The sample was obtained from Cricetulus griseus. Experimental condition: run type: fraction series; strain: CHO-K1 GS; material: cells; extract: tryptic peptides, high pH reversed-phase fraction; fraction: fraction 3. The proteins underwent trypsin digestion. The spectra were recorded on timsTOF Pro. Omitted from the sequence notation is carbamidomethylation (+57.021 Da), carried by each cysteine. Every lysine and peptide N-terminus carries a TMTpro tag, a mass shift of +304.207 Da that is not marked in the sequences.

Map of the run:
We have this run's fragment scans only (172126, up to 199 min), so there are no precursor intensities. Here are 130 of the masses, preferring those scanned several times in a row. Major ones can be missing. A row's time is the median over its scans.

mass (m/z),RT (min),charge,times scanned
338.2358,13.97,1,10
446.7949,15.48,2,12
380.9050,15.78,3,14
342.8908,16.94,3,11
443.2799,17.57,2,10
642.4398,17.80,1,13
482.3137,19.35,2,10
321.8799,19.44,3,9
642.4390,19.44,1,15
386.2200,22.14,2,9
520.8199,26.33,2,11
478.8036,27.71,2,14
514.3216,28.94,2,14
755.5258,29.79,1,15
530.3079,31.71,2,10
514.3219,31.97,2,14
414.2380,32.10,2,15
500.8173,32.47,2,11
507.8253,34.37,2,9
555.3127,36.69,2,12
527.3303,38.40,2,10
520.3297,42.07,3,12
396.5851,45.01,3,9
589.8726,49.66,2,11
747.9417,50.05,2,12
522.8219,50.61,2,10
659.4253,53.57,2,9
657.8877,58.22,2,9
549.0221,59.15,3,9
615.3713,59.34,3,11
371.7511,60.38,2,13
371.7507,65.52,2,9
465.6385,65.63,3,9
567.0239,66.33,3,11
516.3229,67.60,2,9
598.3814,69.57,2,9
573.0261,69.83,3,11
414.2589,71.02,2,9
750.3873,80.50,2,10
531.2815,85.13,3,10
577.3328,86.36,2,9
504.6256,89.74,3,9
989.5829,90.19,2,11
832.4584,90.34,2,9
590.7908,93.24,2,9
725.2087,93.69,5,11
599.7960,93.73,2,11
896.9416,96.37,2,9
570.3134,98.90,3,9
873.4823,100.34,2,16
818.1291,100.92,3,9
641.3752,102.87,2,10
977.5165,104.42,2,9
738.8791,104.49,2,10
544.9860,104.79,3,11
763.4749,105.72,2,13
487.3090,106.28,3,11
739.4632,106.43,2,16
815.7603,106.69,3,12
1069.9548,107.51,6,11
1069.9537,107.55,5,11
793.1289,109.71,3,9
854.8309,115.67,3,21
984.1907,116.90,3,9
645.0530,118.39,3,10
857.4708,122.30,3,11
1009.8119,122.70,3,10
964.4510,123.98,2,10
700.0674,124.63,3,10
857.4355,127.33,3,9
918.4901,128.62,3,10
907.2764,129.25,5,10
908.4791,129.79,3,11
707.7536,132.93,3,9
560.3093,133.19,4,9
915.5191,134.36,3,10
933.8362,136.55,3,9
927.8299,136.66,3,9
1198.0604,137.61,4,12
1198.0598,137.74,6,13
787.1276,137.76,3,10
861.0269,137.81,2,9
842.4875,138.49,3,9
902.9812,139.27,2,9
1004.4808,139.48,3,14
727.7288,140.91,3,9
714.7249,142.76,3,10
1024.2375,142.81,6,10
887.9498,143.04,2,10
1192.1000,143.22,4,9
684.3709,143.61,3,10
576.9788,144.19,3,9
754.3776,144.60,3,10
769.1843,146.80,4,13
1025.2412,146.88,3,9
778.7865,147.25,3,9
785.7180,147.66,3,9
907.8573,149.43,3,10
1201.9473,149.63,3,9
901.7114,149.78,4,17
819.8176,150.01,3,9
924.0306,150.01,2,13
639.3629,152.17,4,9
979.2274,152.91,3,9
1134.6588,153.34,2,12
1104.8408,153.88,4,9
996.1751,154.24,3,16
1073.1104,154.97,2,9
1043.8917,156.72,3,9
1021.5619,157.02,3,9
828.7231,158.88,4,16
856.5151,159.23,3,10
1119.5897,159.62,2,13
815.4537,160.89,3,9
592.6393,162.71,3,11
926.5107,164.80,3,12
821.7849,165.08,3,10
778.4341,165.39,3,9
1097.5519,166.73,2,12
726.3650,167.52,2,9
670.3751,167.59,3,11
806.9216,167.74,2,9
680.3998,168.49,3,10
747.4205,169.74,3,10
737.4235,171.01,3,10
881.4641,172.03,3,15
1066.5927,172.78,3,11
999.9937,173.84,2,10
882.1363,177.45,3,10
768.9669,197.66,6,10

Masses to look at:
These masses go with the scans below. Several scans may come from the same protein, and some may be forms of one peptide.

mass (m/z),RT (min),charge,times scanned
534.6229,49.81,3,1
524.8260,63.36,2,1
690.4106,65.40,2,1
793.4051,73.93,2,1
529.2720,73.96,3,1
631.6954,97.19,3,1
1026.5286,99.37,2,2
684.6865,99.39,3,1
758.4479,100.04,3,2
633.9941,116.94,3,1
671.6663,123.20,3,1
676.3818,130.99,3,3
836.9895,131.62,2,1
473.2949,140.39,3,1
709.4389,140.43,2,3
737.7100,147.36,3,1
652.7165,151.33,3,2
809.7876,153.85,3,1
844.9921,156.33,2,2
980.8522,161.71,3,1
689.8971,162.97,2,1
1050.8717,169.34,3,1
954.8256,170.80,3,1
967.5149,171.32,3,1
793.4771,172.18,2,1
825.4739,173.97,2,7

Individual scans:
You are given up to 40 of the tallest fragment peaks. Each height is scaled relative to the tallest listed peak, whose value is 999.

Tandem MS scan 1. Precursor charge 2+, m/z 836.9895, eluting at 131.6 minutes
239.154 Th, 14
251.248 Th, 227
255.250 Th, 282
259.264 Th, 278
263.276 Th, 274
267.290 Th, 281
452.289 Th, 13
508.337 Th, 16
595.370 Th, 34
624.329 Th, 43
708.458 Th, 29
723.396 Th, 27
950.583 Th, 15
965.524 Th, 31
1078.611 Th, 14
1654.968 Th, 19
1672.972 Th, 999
Assigned peaks:
1672.972	precursor
624.329	b(3)
595.370	y(3)
965.524	b(6)
708.458	y(4)
723.396	b(4)
508.337	y(2)
950.583	y(6)
1078.611	b(7)
452.289	b(1)
Hits:
1) FGDVLEISGK (90%)

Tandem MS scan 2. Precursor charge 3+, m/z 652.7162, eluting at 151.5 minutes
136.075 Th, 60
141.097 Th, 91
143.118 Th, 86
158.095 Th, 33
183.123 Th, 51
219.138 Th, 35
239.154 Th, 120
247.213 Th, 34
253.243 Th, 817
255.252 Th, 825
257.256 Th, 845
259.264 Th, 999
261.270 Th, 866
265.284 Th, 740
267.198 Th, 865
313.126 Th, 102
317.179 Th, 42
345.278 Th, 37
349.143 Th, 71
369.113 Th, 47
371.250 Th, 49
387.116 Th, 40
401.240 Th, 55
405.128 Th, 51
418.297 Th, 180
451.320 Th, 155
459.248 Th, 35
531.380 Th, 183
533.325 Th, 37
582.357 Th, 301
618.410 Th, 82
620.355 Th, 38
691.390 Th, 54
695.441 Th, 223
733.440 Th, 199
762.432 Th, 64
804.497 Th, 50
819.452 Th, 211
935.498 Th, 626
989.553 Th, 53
Assigned peaks:
935.498	b(6)
582.357	y(2)
695.441	y(3)
733.440	b(4)
531.380	b(2)
418.297	b(1)
451.320	y(1)
618.410	b(3)
Hits:
1) LLSDSDLNVLMK (99%)

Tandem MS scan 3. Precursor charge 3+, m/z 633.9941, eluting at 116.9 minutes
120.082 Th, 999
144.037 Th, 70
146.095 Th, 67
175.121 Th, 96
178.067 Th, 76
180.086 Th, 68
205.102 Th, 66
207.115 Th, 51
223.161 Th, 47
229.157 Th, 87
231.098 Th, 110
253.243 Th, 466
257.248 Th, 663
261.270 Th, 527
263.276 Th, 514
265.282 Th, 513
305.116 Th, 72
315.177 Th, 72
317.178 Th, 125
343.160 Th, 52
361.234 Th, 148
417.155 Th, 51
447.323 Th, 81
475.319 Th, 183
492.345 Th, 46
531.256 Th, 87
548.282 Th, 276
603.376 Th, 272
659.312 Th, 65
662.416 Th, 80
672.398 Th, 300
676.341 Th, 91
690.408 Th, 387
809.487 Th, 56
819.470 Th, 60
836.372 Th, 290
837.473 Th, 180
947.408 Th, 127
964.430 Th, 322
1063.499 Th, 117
Assigned peaks:
120.082	immonium F
690.408	b(4)
964.430	y(7)
672.398	b(4)-H2O
836.372	y(6)
548.282	y(4)
603.376	b(3)
475.319	b(2)
837.473	b(5)
947.408	y(7)-NH3
1063.499	y(8)
175.121	y(1)
676.341	y(5)
531.256	y(4)-NH3
447.323	a(2)
662.416	a(4)
659.312	y(5)-NH3
819.470	b(5)-H2O
809.487	a(5)
417.155	internal QCQ
Hits:
1) GLQSFVQCQPFER (99%)

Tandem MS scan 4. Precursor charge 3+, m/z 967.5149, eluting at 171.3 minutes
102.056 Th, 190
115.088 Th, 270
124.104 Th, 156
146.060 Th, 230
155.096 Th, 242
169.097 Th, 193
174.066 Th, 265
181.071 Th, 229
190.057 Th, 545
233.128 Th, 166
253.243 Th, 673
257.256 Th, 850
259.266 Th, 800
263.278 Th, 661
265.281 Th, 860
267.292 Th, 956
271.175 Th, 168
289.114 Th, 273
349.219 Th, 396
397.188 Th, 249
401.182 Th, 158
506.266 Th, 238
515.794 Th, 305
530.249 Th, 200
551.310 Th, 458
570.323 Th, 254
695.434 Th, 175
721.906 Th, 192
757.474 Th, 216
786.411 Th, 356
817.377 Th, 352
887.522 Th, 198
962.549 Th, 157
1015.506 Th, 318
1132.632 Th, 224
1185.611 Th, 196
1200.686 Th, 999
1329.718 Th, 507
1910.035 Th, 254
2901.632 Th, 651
Assigned peaks:
1200.686	b(9)
1329.718	b(10)
786.411	y(7)
1015.506	y(9)
757.474	b(4)
1185.611	y(11)
102.056	immonium E
271.175	y(2)-NH3
Hits:
1) EPILESGAVELLCGLTQSENPALR (90%)

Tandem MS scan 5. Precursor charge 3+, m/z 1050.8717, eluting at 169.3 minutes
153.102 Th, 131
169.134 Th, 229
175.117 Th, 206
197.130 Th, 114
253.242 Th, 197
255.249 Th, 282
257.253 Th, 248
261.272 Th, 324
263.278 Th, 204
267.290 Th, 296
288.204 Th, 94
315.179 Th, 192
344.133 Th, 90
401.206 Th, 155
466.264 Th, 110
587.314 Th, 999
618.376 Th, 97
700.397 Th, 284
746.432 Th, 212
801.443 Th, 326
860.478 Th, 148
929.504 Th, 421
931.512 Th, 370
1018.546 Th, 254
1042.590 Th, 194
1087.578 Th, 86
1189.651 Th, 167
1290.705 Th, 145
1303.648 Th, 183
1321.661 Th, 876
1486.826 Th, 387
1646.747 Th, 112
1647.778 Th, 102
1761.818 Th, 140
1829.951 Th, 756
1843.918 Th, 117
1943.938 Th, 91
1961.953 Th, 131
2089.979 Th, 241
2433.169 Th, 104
Assigned peaks:
587.314	y(5)
1321.661	b(10)
1829.951	y(16)
929.504	y(8)
1486.826	y(13)
931.512	b(6)
801.443	y(7)
700.397	y(6)
1018.546	b(7)
169.134	internal PV-CO
746.432	b(4)
175.117	y(1)
1042.590	y(9)
1303.648	b(10)-H2O
1189.651	y(10)
860.478	b(5)
1290.705	y(11)
1761.818	b(14)
1961.953	b(16)
197.130	internal PV
1646.747	b(13)-H2O
2433.169	b(20)-H2O
618.376	b(3)
288.204	y(2)
1943.938	b(16)-H2O
1087.578	b(8)-H2O
Hits:
1) ELAQNASSDTPMDPVTFIQTLPSDLR (99%)

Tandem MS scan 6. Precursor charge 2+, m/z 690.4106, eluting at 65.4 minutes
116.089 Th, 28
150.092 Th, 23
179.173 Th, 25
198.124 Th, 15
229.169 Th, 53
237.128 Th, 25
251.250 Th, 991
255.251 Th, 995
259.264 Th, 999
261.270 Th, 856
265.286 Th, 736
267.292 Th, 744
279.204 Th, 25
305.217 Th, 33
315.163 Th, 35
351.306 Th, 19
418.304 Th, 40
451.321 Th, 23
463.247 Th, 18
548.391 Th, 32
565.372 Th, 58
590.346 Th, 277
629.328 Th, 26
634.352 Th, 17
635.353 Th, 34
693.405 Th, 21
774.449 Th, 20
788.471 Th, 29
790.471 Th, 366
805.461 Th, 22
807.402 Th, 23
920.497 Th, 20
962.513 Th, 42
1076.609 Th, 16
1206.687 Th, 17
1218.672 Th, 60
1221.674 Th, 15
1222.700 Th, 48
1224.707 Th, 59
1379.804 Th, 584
Assigned peaks:
790.471	y(4)
590.346	b(3)
565.372	y(2)
962.513	y(6)
418.304	b(1)
305.217	tag ion
451.321	y(1)
Hits:
1) LGDPQNK (90%)

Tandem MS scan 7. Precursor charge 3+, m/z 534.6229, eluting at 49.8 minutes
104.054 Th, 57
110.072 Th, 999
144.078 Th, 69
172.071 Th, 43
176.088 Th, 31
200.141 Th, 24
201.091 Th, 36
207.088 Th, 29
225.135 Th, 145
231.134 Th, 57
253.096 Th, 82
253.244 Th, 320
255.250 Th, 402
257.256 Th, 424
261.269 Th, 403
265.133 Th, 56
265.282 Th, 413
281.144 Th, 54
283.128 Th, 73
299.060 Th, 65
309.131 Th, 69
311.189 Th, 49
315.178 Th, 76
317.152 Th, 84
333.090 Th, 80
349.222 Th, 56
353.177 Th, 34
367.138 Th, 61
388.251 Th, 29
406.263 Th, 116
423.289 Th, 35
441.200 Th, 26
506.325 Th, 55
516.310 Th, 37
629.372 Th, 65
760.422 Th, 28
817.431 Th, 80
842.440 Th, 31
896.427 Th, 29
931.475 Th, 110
Assigned peaks:
110.072	immonium H
406.263	b(1)
931.475	y(8)
817.431	y(7)
309.131	internal HNG
629.372	y(5)
104.054	immonium M
506.325	a(2)
516.310	b(2)-H2O
842.440	b(5)
760.422	y(6)
Hits:
1) TQHNGMNNIIR (99%)

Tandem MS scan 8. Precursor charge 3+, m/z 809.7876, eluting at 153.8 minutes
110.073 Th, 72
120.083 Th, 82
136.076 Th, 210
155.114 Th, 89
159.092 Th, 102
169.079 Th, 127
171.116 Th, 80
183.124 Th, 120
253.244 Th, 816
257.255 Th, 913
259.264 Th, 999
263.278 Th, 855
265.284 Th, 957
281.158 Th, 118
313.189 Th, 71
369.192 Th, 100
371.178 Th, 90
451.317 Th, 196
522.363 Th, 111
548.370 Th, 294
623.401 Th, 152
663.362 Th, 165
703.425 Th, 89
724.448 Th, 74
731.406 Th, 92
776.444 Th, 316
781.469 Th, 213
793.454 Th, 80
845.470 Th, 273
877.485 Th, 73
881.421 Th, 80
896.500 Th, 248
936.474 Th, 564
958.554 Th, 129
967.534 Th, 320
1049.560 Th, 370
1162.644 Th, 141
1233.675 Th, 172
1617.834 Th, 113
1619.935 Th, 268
Assigned peaks:
936.474	b(5)
1049.560	b(6)
967.534	y(7)
776.444	b(4)
896.500	y(6)
781.469	y(5)
451.317	y(1)
1233.675	b(8)
663.362	b(3)
623.401	y(3)
1162.644	b(7)
522.363	y(2)
724.448	y(4)
Hits:
1) EQTLCILANIADGTTAK (99%)

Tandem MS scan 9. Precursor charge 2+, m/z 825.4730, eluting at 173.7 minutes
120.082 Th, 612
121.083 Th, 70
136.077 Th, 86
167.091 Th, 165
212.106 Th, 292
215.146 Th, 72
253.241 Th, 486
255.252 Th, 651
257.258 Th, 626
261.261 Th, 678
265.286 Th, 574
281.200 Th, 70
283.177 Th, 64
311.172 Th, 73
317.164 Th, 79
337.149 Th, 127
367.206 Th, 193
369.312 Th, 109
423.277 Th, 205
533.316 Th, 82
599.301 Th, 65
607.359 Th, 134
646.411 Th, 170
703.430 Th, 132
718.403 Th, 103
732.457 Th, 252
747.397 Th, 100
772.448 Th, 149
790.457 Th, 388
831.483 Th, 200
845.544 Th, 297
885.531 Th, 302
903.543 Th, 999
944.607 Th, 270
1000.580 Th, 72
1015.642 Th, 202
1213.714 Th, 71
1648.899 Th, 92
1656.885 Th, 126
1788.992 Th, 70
Assigned peaks:
903.543	b(6)
120.082	immonium F
790.457	b(5)
885.531	b(6)-H2O
646.411	b(3)
772.448	b(5)-H2O
703.430	b(4)
747.397	y(7)
533.316	b(2)
311.172	internal PNV
1000.580	b(7)
1213.714	b(9)
Hits:
1) EVLGSLPNVFSAL (99%)

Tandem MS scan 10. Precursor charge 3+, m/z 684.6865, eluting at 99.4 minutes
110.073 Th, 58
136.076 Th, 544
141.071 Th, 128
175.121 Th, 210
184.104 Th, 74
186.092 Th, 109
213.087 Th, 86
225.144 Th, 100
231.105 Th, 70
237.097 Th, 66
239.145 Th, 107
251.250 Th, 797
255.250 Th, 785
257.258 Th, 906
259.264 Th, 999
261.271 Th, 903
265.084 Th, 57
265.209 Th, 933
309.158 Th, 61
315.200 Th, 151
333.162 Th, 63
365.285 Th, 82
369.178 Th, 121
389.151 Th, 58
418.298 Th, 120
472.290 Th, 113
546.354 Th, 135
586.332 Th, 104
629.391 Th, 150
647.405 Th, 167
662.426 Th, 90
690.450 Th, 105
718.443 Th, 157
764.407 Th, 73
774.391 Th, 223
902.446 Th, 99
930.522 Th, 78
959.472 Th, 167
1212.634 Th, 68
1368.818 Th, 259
Assigned peaks:
136.076	immonium Y
774.391	y(7)
175.121	y(1)
647.405	b(3)
959.472	y(9)
718.443	b(4)
629.391	b(3)-H2O
546.354	b(2)
418.298	b(1)
472.290	y(4)
690.450	a(4)
586.332	y(5)
902.446	y(8)
930.522	b(6)
Hits:
1) LQTAPDYGQGMNPISR (99%)

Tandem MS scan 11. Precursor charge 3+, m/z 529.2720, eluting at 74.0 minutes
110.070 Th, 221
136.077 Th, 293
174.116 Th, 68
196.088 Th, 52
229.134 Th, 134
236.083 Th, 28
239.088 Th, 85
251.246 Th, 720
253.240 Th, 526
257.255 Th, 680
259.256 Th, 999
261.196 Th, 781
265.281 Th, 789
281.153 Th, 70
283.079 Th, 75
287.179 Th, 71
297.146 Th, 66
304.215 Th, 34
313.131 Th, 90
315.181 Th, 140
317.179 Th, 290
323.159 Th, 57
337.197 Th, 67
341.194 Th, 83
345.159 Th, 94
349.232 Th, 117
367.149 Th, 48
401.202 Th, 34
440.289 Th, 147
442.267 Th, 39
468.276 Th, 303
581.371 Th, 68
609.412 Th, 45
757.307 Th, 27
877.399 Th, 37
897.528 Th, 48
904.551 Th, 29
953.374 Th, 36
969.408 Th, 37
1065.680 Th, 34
Assigned peaks:
468.276	b(1)
136.077	immonium Y
440.289	a(1)
581.371	b(2)
877.399	y(7)
Hits:
1) YLQSNSNNWR (90%)

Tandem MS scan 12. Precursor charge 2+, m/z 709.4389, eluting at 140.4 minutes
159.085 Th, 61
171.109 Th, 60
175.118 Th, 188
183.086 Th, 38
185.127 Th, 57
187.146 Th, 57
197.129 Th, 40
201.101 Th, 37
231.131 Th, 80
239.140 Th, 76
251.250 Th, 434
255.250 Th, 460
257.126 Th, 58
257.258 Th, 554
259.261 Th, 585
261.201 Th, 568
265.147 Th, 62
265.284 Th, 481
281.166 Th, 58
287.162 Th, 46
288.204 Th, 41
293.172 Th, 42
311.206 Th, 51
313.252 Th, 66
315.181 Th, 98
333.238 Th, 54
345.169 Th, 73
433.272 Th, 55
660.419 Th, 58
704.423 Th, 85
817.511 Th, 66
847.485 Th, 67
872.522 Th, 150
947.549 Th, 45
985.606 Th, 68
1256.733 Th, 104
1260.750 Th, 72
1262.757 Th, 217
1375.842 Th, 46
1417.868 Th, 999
Assigned peaks:
1417.868	precursor
175.118	y(1)
872.522	y(8)
704.423	b(4)
985.606	y(9)
817.511	b(5)
433.272	b(1)
288.204	y(2)
Hits:
1) QIGTLLAELR (90%)

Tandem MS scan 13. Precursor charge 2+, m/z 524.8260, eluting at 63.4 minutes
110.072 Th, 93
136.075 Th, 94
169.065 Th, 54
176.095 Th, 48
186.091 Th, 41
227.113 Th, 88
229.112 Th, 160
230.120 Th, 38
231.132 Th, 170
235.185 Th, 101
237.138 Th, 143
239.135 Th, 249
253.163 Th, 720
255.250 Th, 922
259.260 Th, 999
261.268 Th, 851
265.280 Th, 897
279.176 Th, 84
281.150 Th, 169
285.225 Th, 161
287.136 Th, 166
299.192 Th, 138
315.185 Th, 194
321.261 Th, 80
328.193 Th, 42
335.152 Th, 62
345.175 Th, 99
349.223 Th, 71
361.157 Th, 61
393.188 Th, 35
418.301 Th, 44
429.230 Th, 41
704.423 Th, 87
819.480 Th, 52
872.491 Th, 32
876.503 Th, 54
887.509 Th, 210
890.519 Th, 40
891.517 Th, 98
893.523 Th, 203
Assigned peaks: nothing assigned
Hits: unidentified

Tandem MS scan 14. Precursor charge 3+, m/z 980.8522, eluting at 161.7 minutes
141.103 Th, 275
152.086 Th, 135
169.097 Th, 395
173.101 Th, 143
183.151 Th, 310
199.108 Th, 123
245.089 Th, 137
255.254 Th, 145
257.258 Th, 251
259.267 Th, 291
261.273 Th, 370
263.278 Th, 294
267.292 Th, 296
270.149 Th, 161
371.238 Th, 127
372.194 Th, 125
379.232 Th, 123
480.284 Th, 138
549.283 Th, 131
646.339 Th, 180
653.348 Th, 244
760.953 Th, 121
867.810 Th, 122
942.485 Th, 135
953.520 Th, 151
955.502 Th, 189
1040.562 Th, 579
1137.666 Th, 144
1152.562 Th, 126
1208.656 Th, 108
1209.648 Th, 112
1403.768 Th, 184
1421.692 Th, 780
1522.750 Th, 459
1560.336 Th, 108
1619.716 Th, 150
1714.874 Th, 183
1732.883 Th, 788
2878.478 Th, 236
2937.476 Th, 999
Assigned peaks:
1732.883	y(16)
1421.692	y(13)
1040.562	b(7)
1522.750	y(14)
653.348	y(5)
1714.874	y(16)-H2O
646.339	b(3)
953.520	b(6)
480.284	internal PAPLT
942.485	y(18)-NH3 2+
549.283	b(2)
1152.562	y(10)
379.232	internal PAPL
1208.656	b(9)
Hits:
1) DEPPPLSPAPLTPATPSSLDPFFSR (90%)

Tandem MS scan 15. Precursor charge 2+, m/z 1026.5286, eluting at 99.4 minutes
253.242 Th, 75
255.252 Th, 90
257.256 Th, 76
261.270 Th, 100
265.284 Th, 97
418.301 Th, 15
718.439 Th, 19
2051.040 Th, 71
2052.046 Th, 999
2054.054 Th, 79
Assigned peaks:
2052.046	precursor
718.439	b(4)
418.301	b(1)
Hits:
1) LQTAPDYGQGMNPISR (60%)
2) anything else (40%)

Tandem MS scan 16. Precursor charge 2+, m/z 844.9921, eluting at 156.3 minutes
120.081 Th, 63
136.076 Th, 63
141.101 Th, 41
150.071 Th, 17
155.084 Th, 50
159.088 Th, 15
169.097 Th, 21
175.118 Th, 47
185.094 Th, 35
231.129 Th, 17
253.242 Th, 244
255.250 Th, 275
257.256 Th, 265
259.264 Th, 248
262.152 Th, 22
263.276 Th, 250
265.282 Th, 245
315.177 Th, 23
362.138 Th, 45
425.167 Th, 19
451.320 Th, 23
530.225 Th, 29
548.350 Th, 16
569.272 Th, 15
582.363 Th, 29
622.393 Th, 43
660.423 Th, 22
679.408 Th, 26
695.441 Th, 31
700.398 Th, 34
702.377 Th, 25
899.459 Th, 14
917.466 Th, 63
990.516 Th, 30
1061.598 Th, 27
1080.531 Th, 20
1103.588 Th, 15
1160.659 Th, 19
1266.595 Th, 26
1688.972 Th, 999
Assigned peaks:
1688.972	precursor
175.118	y(1)
700.398	y(6)
262.152	y(2)
660.423	b(3)
899.459	y(8)-NH3
Hits:
1) ELLITDLLPDSR (90%)

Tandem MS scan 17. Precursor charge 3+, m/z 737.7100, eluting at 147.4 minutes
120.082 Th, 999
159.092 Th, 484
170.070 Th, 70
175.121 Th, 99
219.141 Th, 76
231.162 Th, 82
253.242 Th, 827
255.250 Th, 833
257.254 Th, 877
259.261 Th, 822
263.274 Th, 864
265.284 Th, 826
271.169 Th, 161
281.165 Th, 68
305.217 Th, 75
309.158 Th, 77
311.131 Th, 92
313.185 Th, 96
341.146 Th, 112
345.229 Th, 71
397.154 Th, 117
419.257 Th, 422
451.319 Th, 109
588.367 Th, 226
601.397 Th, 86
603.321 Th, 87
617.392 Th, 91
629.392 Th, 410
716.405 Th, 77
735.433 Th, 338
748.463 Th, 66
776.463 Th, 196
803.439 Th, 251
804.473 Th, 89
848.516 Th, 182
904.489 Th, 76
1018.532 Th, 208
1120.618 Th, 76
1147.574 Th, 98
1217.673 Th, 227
Assigned peaks:
120.082	immonium F
159.092	immonium W
419.257	b(1)
629.392	b(3)
803.439	y(6)
1018.532	y(8)
776.463	b(4)
175.121	y(1)
1147.574	y(9)
603.321	y(4)
601.397	a(3)
716.405	y(5)
904.489	y(7)
305.217	tag ion
748.463	a(4)
Hits:
1) NPLFCGAENTSLWELR (99%)

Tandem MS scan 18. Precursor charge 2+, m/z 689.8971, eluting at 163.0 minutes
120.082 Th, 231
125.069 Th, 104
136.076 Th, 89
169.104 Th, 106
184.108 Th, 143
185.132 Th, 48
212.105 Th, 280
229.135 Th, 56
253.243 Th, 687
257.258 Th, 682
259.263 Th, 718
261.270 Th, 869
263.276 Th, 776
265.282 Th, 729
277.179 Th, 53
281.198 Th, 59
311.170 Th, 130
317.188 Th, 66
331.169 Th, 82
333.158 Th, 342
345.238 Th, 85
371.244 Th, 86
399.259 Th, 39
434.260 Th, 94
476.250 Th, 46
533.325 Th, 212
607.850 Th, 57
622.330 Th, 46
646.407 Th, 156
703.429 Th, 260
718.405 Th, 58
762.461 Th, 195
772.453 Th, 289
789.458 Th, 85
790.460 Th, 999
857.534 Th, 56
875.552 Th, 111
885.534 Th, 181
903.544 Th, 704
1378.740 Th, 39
Compared with scan 9, this peptide measures about 271.15 Da lighter. Shared peaks include that scan's b(2), b(3), b(4), b(5) and b(6). Shifted by that mass: scan 9's y(7) to 476.250 (y(4) here).
Assigned peaks:
790.460	b(5)
903.544	b(6)
772.453	b(5)-H2O
703.429	b(4)
120.082	immonium F
533.325	b(2)
762.461	a(5)
885.534	b(6)-H2O
646.407	b(3)
311.170	internal PNV
875.552	a(6)
434.260	b(1)
476.250	y(4)
Hits:
1) EVLGSLPNVF (99%)

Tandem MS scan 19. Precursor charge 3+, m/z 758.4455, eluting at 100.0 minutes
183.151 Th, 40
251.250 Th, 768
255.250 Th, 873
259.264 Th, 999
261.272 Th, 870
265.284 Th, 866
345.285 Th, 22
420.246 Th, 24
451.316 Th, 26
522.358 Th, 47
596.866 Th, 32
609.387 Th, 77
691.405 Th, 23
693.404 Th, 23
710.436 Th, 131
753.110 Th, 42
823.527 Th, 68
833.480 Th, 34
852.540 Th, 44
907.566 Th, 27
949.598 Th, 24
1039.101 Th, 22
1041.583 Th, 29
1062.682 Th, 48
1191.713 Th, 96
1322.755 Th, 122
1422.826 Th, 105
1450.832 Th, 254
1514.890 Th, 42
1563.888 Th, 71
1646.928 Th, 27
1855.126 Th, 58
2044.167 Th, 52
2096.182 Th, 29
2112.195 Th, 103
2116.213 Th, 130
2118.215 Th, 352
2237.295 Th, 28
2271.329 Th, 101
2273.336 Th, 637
Assigned peaks:
2273.336	precursor
1450.832	b(7)
710.436	y(4)
1322.755	b(6)
1422.826	a(7)
1191.713	b(5)
609.387	y(3)
1563.888	b(8)
823.527	y(5)
1062.682	b(4)
522.358	y(2)
852.540	b(2)
1646.928	b(9)-H2O
451.316	y(1)
420.246	b(1)
949.598	b(3)
693.404	y(4)-NH3
Hits:
1) DKPIEMQLTSAK (90%)

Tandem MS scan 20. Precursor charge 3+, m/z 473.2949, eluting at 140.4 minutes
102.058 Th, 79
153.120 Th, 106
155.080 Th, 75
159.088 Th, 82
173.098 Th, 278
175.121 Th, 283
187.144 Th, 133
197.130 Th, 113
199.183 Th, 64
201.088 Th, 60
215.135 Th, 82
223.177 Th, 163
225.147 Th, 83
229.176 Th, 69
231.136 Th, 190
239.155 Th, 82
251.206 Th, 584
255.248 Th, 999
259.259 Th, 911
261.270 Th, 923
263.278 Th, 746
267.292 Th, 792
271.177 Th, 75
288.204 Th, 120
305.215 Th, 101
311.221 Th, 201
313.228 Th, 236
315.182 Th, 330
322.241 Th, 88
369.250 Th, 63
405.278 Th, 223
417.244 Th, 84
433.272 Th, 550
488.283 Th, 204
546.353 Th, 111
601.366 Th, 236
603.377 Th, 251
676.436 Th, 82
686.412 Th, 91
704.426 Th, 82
Same neutral mass as scan 12, in a different charge state and at about the same time. Shared peaks include that scan's b(1), b(4), y(1) and y(2).
Assigned peaks:
433.272	b(1)
175.121	y(1)
603.377	b(3)
601.366	y(5)
405.278	a(1)
488.283	y(4)
288.204	y(2)
546.353	b(2)
305.215	tag ion
686.412	b(4)-H2O
417.244	y(3)
704.426	b(4)
271.177	y(2)-NH3
Hits:
1) QIGTLLAELR (99%)

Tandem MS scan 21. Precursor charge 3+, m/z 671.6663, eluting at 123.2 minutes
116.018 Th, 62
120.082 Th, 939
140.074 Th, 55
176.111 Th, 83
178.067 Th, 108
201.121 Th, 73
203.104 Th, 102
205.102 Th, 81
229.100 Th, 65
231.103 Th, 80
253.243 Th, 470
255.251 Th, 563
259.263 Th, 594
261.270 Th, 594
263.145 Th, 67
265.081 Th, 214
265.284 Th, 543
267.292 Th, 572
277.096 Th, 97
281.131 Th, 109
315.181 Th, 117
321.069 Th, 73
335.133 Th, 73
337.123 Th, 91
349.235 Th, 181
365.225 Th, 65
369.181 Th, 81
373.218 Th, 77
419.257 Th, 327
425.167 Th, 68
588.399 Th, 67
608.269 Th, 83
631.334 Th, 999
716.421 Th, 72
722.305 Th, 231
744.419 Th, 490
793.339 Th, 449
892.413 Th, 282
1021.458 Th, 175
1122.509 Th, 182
Assigned peaks:
631.334	b(3)
120.082	immonium F
744.419	b(4)
793.339	y(6)
419.257	b(1)
892.413	y(7)
722.305	y(5)
1122.509	y(9)
1021.458	y(8)
608.269	y(4)
321.069	internal CC
716.421	a(4)
Hits:
1) NPDIFTEVANCCIR (99%)

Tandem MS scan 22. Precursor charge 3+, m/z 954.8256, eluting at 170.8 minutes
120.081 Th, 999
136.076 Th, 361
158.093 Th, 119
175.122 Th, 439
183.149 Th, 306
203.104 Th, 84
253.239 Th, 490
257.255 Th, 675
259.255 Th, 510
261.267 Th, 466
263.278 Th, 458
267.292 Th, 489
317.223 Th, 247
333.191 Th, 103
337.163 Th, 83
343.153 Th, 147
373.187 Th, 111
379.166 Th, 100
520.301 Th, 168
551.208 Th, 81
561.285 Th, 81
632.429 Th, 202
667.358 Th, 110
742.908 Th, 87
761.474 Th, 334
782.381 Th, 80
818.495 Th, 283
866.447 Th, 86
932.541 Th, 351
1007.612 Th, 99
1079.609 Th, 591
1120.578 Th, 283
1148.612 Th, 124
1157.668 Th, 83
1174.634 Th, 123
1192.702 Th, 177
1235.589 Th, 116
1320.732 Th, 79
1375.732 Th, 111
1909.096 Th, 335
Assigned peaks:
120.081	immonium F
1079.609	b(7)
175.122	y(1)
136.076	immonium Y
932.541	b(6)
761.474	b(4)
1120.578	y(9)
818.495	b(5)
632.429	b(3)
1192.702	b(8)
520.301	y(4)
158.093	y(1)-NH3
1235.589	y(10)
667.358	y(5)
782.381	y(6)
1320.732	b(9)
Hits:
1) TILEGNFIQYSGDPLQDFTLMR (99%)

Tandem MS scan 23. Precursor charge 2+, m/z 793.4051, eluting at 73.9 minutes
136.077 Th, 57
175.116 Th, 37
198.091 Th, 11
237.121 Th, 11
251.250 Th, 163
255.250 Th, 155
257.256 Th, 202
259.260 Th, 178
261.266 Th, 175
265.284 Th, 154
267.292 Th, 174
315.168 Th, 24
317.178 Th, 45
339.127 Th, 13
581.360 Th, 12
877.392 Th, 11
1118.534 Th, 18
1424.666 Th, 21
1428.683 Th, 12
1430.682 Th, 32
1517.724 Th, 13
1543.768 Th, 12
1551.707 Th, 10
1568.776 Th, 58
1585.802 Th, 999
Assigned peaks:
1585.802	precursor
136.077	immonium Y
175.116	y(1)
1118.534	y(9)
581.360	b(2)
877.392	y(7)
Hits:
1) YLQSNSNNWR (90%)

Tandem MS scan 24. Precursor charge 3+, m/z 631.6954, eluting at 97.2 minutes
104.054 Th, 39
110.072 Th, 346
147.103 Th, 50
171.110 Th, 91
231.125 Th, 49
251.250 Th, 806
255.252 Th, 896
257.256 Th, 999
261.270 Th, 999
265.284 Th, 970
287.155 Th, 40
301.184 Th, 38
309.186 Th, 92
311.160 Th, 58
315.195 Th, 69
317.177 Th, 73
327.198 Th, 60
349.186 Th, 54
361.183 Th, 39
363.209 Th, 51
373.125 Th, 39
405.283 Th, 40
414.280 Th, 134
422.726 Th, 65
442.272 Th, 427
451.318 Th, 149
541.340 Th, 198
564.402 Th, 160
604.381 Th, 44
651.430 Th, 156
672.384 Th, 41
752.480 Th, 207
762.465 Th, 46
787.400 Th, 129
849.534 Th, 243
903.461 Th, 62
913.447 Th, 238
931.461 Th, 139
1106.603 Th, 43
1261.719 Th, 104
Assigned peaks:
442.272	b(1)
110.072	immonium H
849.534	y(5)
913.447	b(6)-H2O
752.480	y(4)
541.340	b(2)
564.402	y(2)
651.430	y(3)
451.318	y(1)
931.461	b(6)
414.280	a(1)
787.400	b(4)
903.461	a(6)
672.384	b(3)
104.054	immonium M
Hits:
1) HVMDGSLPTSLK (99%)

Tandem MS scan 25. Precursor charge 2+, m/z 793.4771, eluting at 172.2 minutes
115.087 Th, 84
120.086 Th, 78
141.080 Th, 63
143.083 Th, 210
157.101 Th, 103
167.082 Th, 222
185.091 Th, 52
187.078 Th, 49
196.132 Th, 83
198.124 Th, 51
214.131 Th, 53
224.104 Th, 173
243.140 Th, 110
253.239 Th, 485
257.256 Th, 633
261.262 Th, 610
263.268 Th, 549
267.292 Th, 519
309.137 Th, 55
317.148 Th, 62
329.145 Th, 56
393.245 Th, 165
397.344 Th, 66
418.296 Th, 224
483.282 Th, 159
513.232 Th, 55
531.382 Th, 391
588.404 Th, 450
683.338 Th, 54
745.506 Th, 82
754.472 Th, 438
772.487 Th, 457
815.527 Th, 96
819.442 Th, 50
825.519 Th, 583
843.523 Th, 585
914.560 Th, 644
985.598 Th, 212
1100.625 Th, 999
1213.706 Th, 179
Assigned peaks:
1100.625	b(9)
914.560	b(7)
843.523	b(6)
825.519	b(6)-H2O
772.487	b(5)
588.404	b(3)
754.472	b(5)-H2O
531.382	b(2)
418.296	b(1)
167.082	internal PS-H2O
985.598	b(8)
143.083	internal AA
1213.706	b(10)
815.527	a(6)
115.087	internal AA-CO
329.145	internal AAAD
513.232	internal PSAAAD
185.091	internal PS
Hits:
1) LLGPSAAADILQL (99%)

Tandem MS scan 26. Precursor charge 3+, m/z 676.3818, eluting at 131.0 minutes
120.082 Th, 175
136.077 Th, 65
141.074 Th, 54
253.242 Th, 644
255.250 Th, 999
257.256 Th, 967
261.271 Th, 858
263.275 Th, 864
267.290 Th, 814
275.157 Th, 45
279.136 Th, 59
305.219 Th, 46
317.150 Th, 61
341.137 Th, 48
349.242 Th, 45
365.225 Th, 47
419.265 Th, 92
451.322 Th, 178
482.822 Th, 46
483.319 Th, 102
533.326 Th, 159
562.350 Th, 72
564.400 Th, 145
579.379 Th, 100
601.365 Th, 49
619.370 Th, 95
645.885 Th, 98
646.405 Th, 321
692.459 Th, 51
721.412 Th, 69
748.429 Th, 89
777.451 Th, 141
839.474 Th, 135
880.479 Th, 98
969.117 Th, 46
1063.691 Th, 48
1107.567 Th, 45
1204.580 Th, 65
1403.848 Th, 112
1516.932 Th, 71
Assigned peaks:
646.405	b(3)
451.322	y(1)
533.326	b(2)
777.451	b(4)
579.379	y(2)
562.350	y(2)-NH3
1204.580	b(8)-H2O
692.459	y(3)
1107.567	b(7)
Hits:
1) DLIMTNDDILQK (90%)

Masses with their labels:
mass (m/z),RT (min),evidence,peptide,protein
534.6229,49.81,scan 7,TQHNGMNNIIR,Huwe1
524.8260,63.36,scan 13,not assigned,-
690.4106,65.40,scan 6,LGDPQNK,Cebpz
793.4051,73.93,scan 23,YLQSNSNNWR,Huwe1
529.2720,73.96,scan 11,YLQSNSNNWR,Huwe1
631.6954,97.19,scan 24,HVMDGSLPTSLK,Huwe1
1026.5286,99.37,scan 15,LQTAPDYGQGMNPISR (uncertain),"Stau1, if the peptide is right"
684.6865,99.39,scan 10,LQTAPDYGQGMNPISR,Stau1
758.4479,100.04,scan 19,DKPIEMQLTSAK,Armc8
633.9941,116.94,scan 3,GLQSFVQCQPFER,Huwe1
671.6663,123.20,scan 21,NPDIFTEVANCCIR,Huwe1
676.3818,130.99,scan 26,DLIMTNDDILQK,Armc8
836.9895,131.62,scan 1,FGDVLEISGK,Pdcl3
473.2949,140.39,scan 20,QIGTLLAELR,Huwe1
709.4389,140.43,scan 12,QIGTLLAELR,Huwe1
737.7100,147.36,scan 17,NPLFCGAENTSLWELR,Cebpz
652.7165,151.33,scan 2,LLSDSDLNVLMK,Armc8
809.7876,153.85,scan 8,EQTLCILANIADGTTAK,Armc8
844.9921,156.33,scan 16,ELLITDLLPDSR,Cebpz
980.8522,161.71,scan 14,DEPPPLSPAPLTPATPSSLDPFFSR,Huwe1
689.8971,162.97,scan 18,EVLGSLPNVF,Huwe1
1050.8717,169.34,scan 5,ELAQNASSDTPMDPVTFIQTLPSDLR,Huwe1
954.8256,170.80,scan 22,TILEGNFIQYSGDPLQDFTLMR,Cebpz
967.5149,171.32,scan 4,EPILESGAVELLCGLTQSENPALR,Armc8
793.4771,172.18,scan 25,LLGPSAAADILQL,Huwe1
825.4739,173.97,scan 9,EVLGSLPNVFSAL,Huwe1

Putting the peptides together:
- Scans 2, 4, 8, 19 and 26: 5 peptides of Armadillo repeat-containing protein 8 (Armc8, G3HEX6). These scans cover residues 247-258, 462-485, 519-530 and 574-602 of its 673 residues.
- Scans 3, 5, 7, 9, 11, 12, 14, 18, 20, 21, 23, 24 and 25: 11 peptides of E3 ubiquitin-protein ligase HUWE1 (Huwe1, A0A9J7GK51). These scans cover residues 600-611, 669-681, 687-699, 1677-1686, 1949-1962, 2273-2283, 2649-2661, 3114-3139, 3711-3720 and 3986-4010 of its 4447 residues.
- Scans 6, 16, 17 and 22: 4 peptides of CCAAT/enhancer-binding protein zeta (Cebpz, G3HX93). These scans cover residues 290-301, 390-396, 702-717 and 733-754 of its 1051 residues.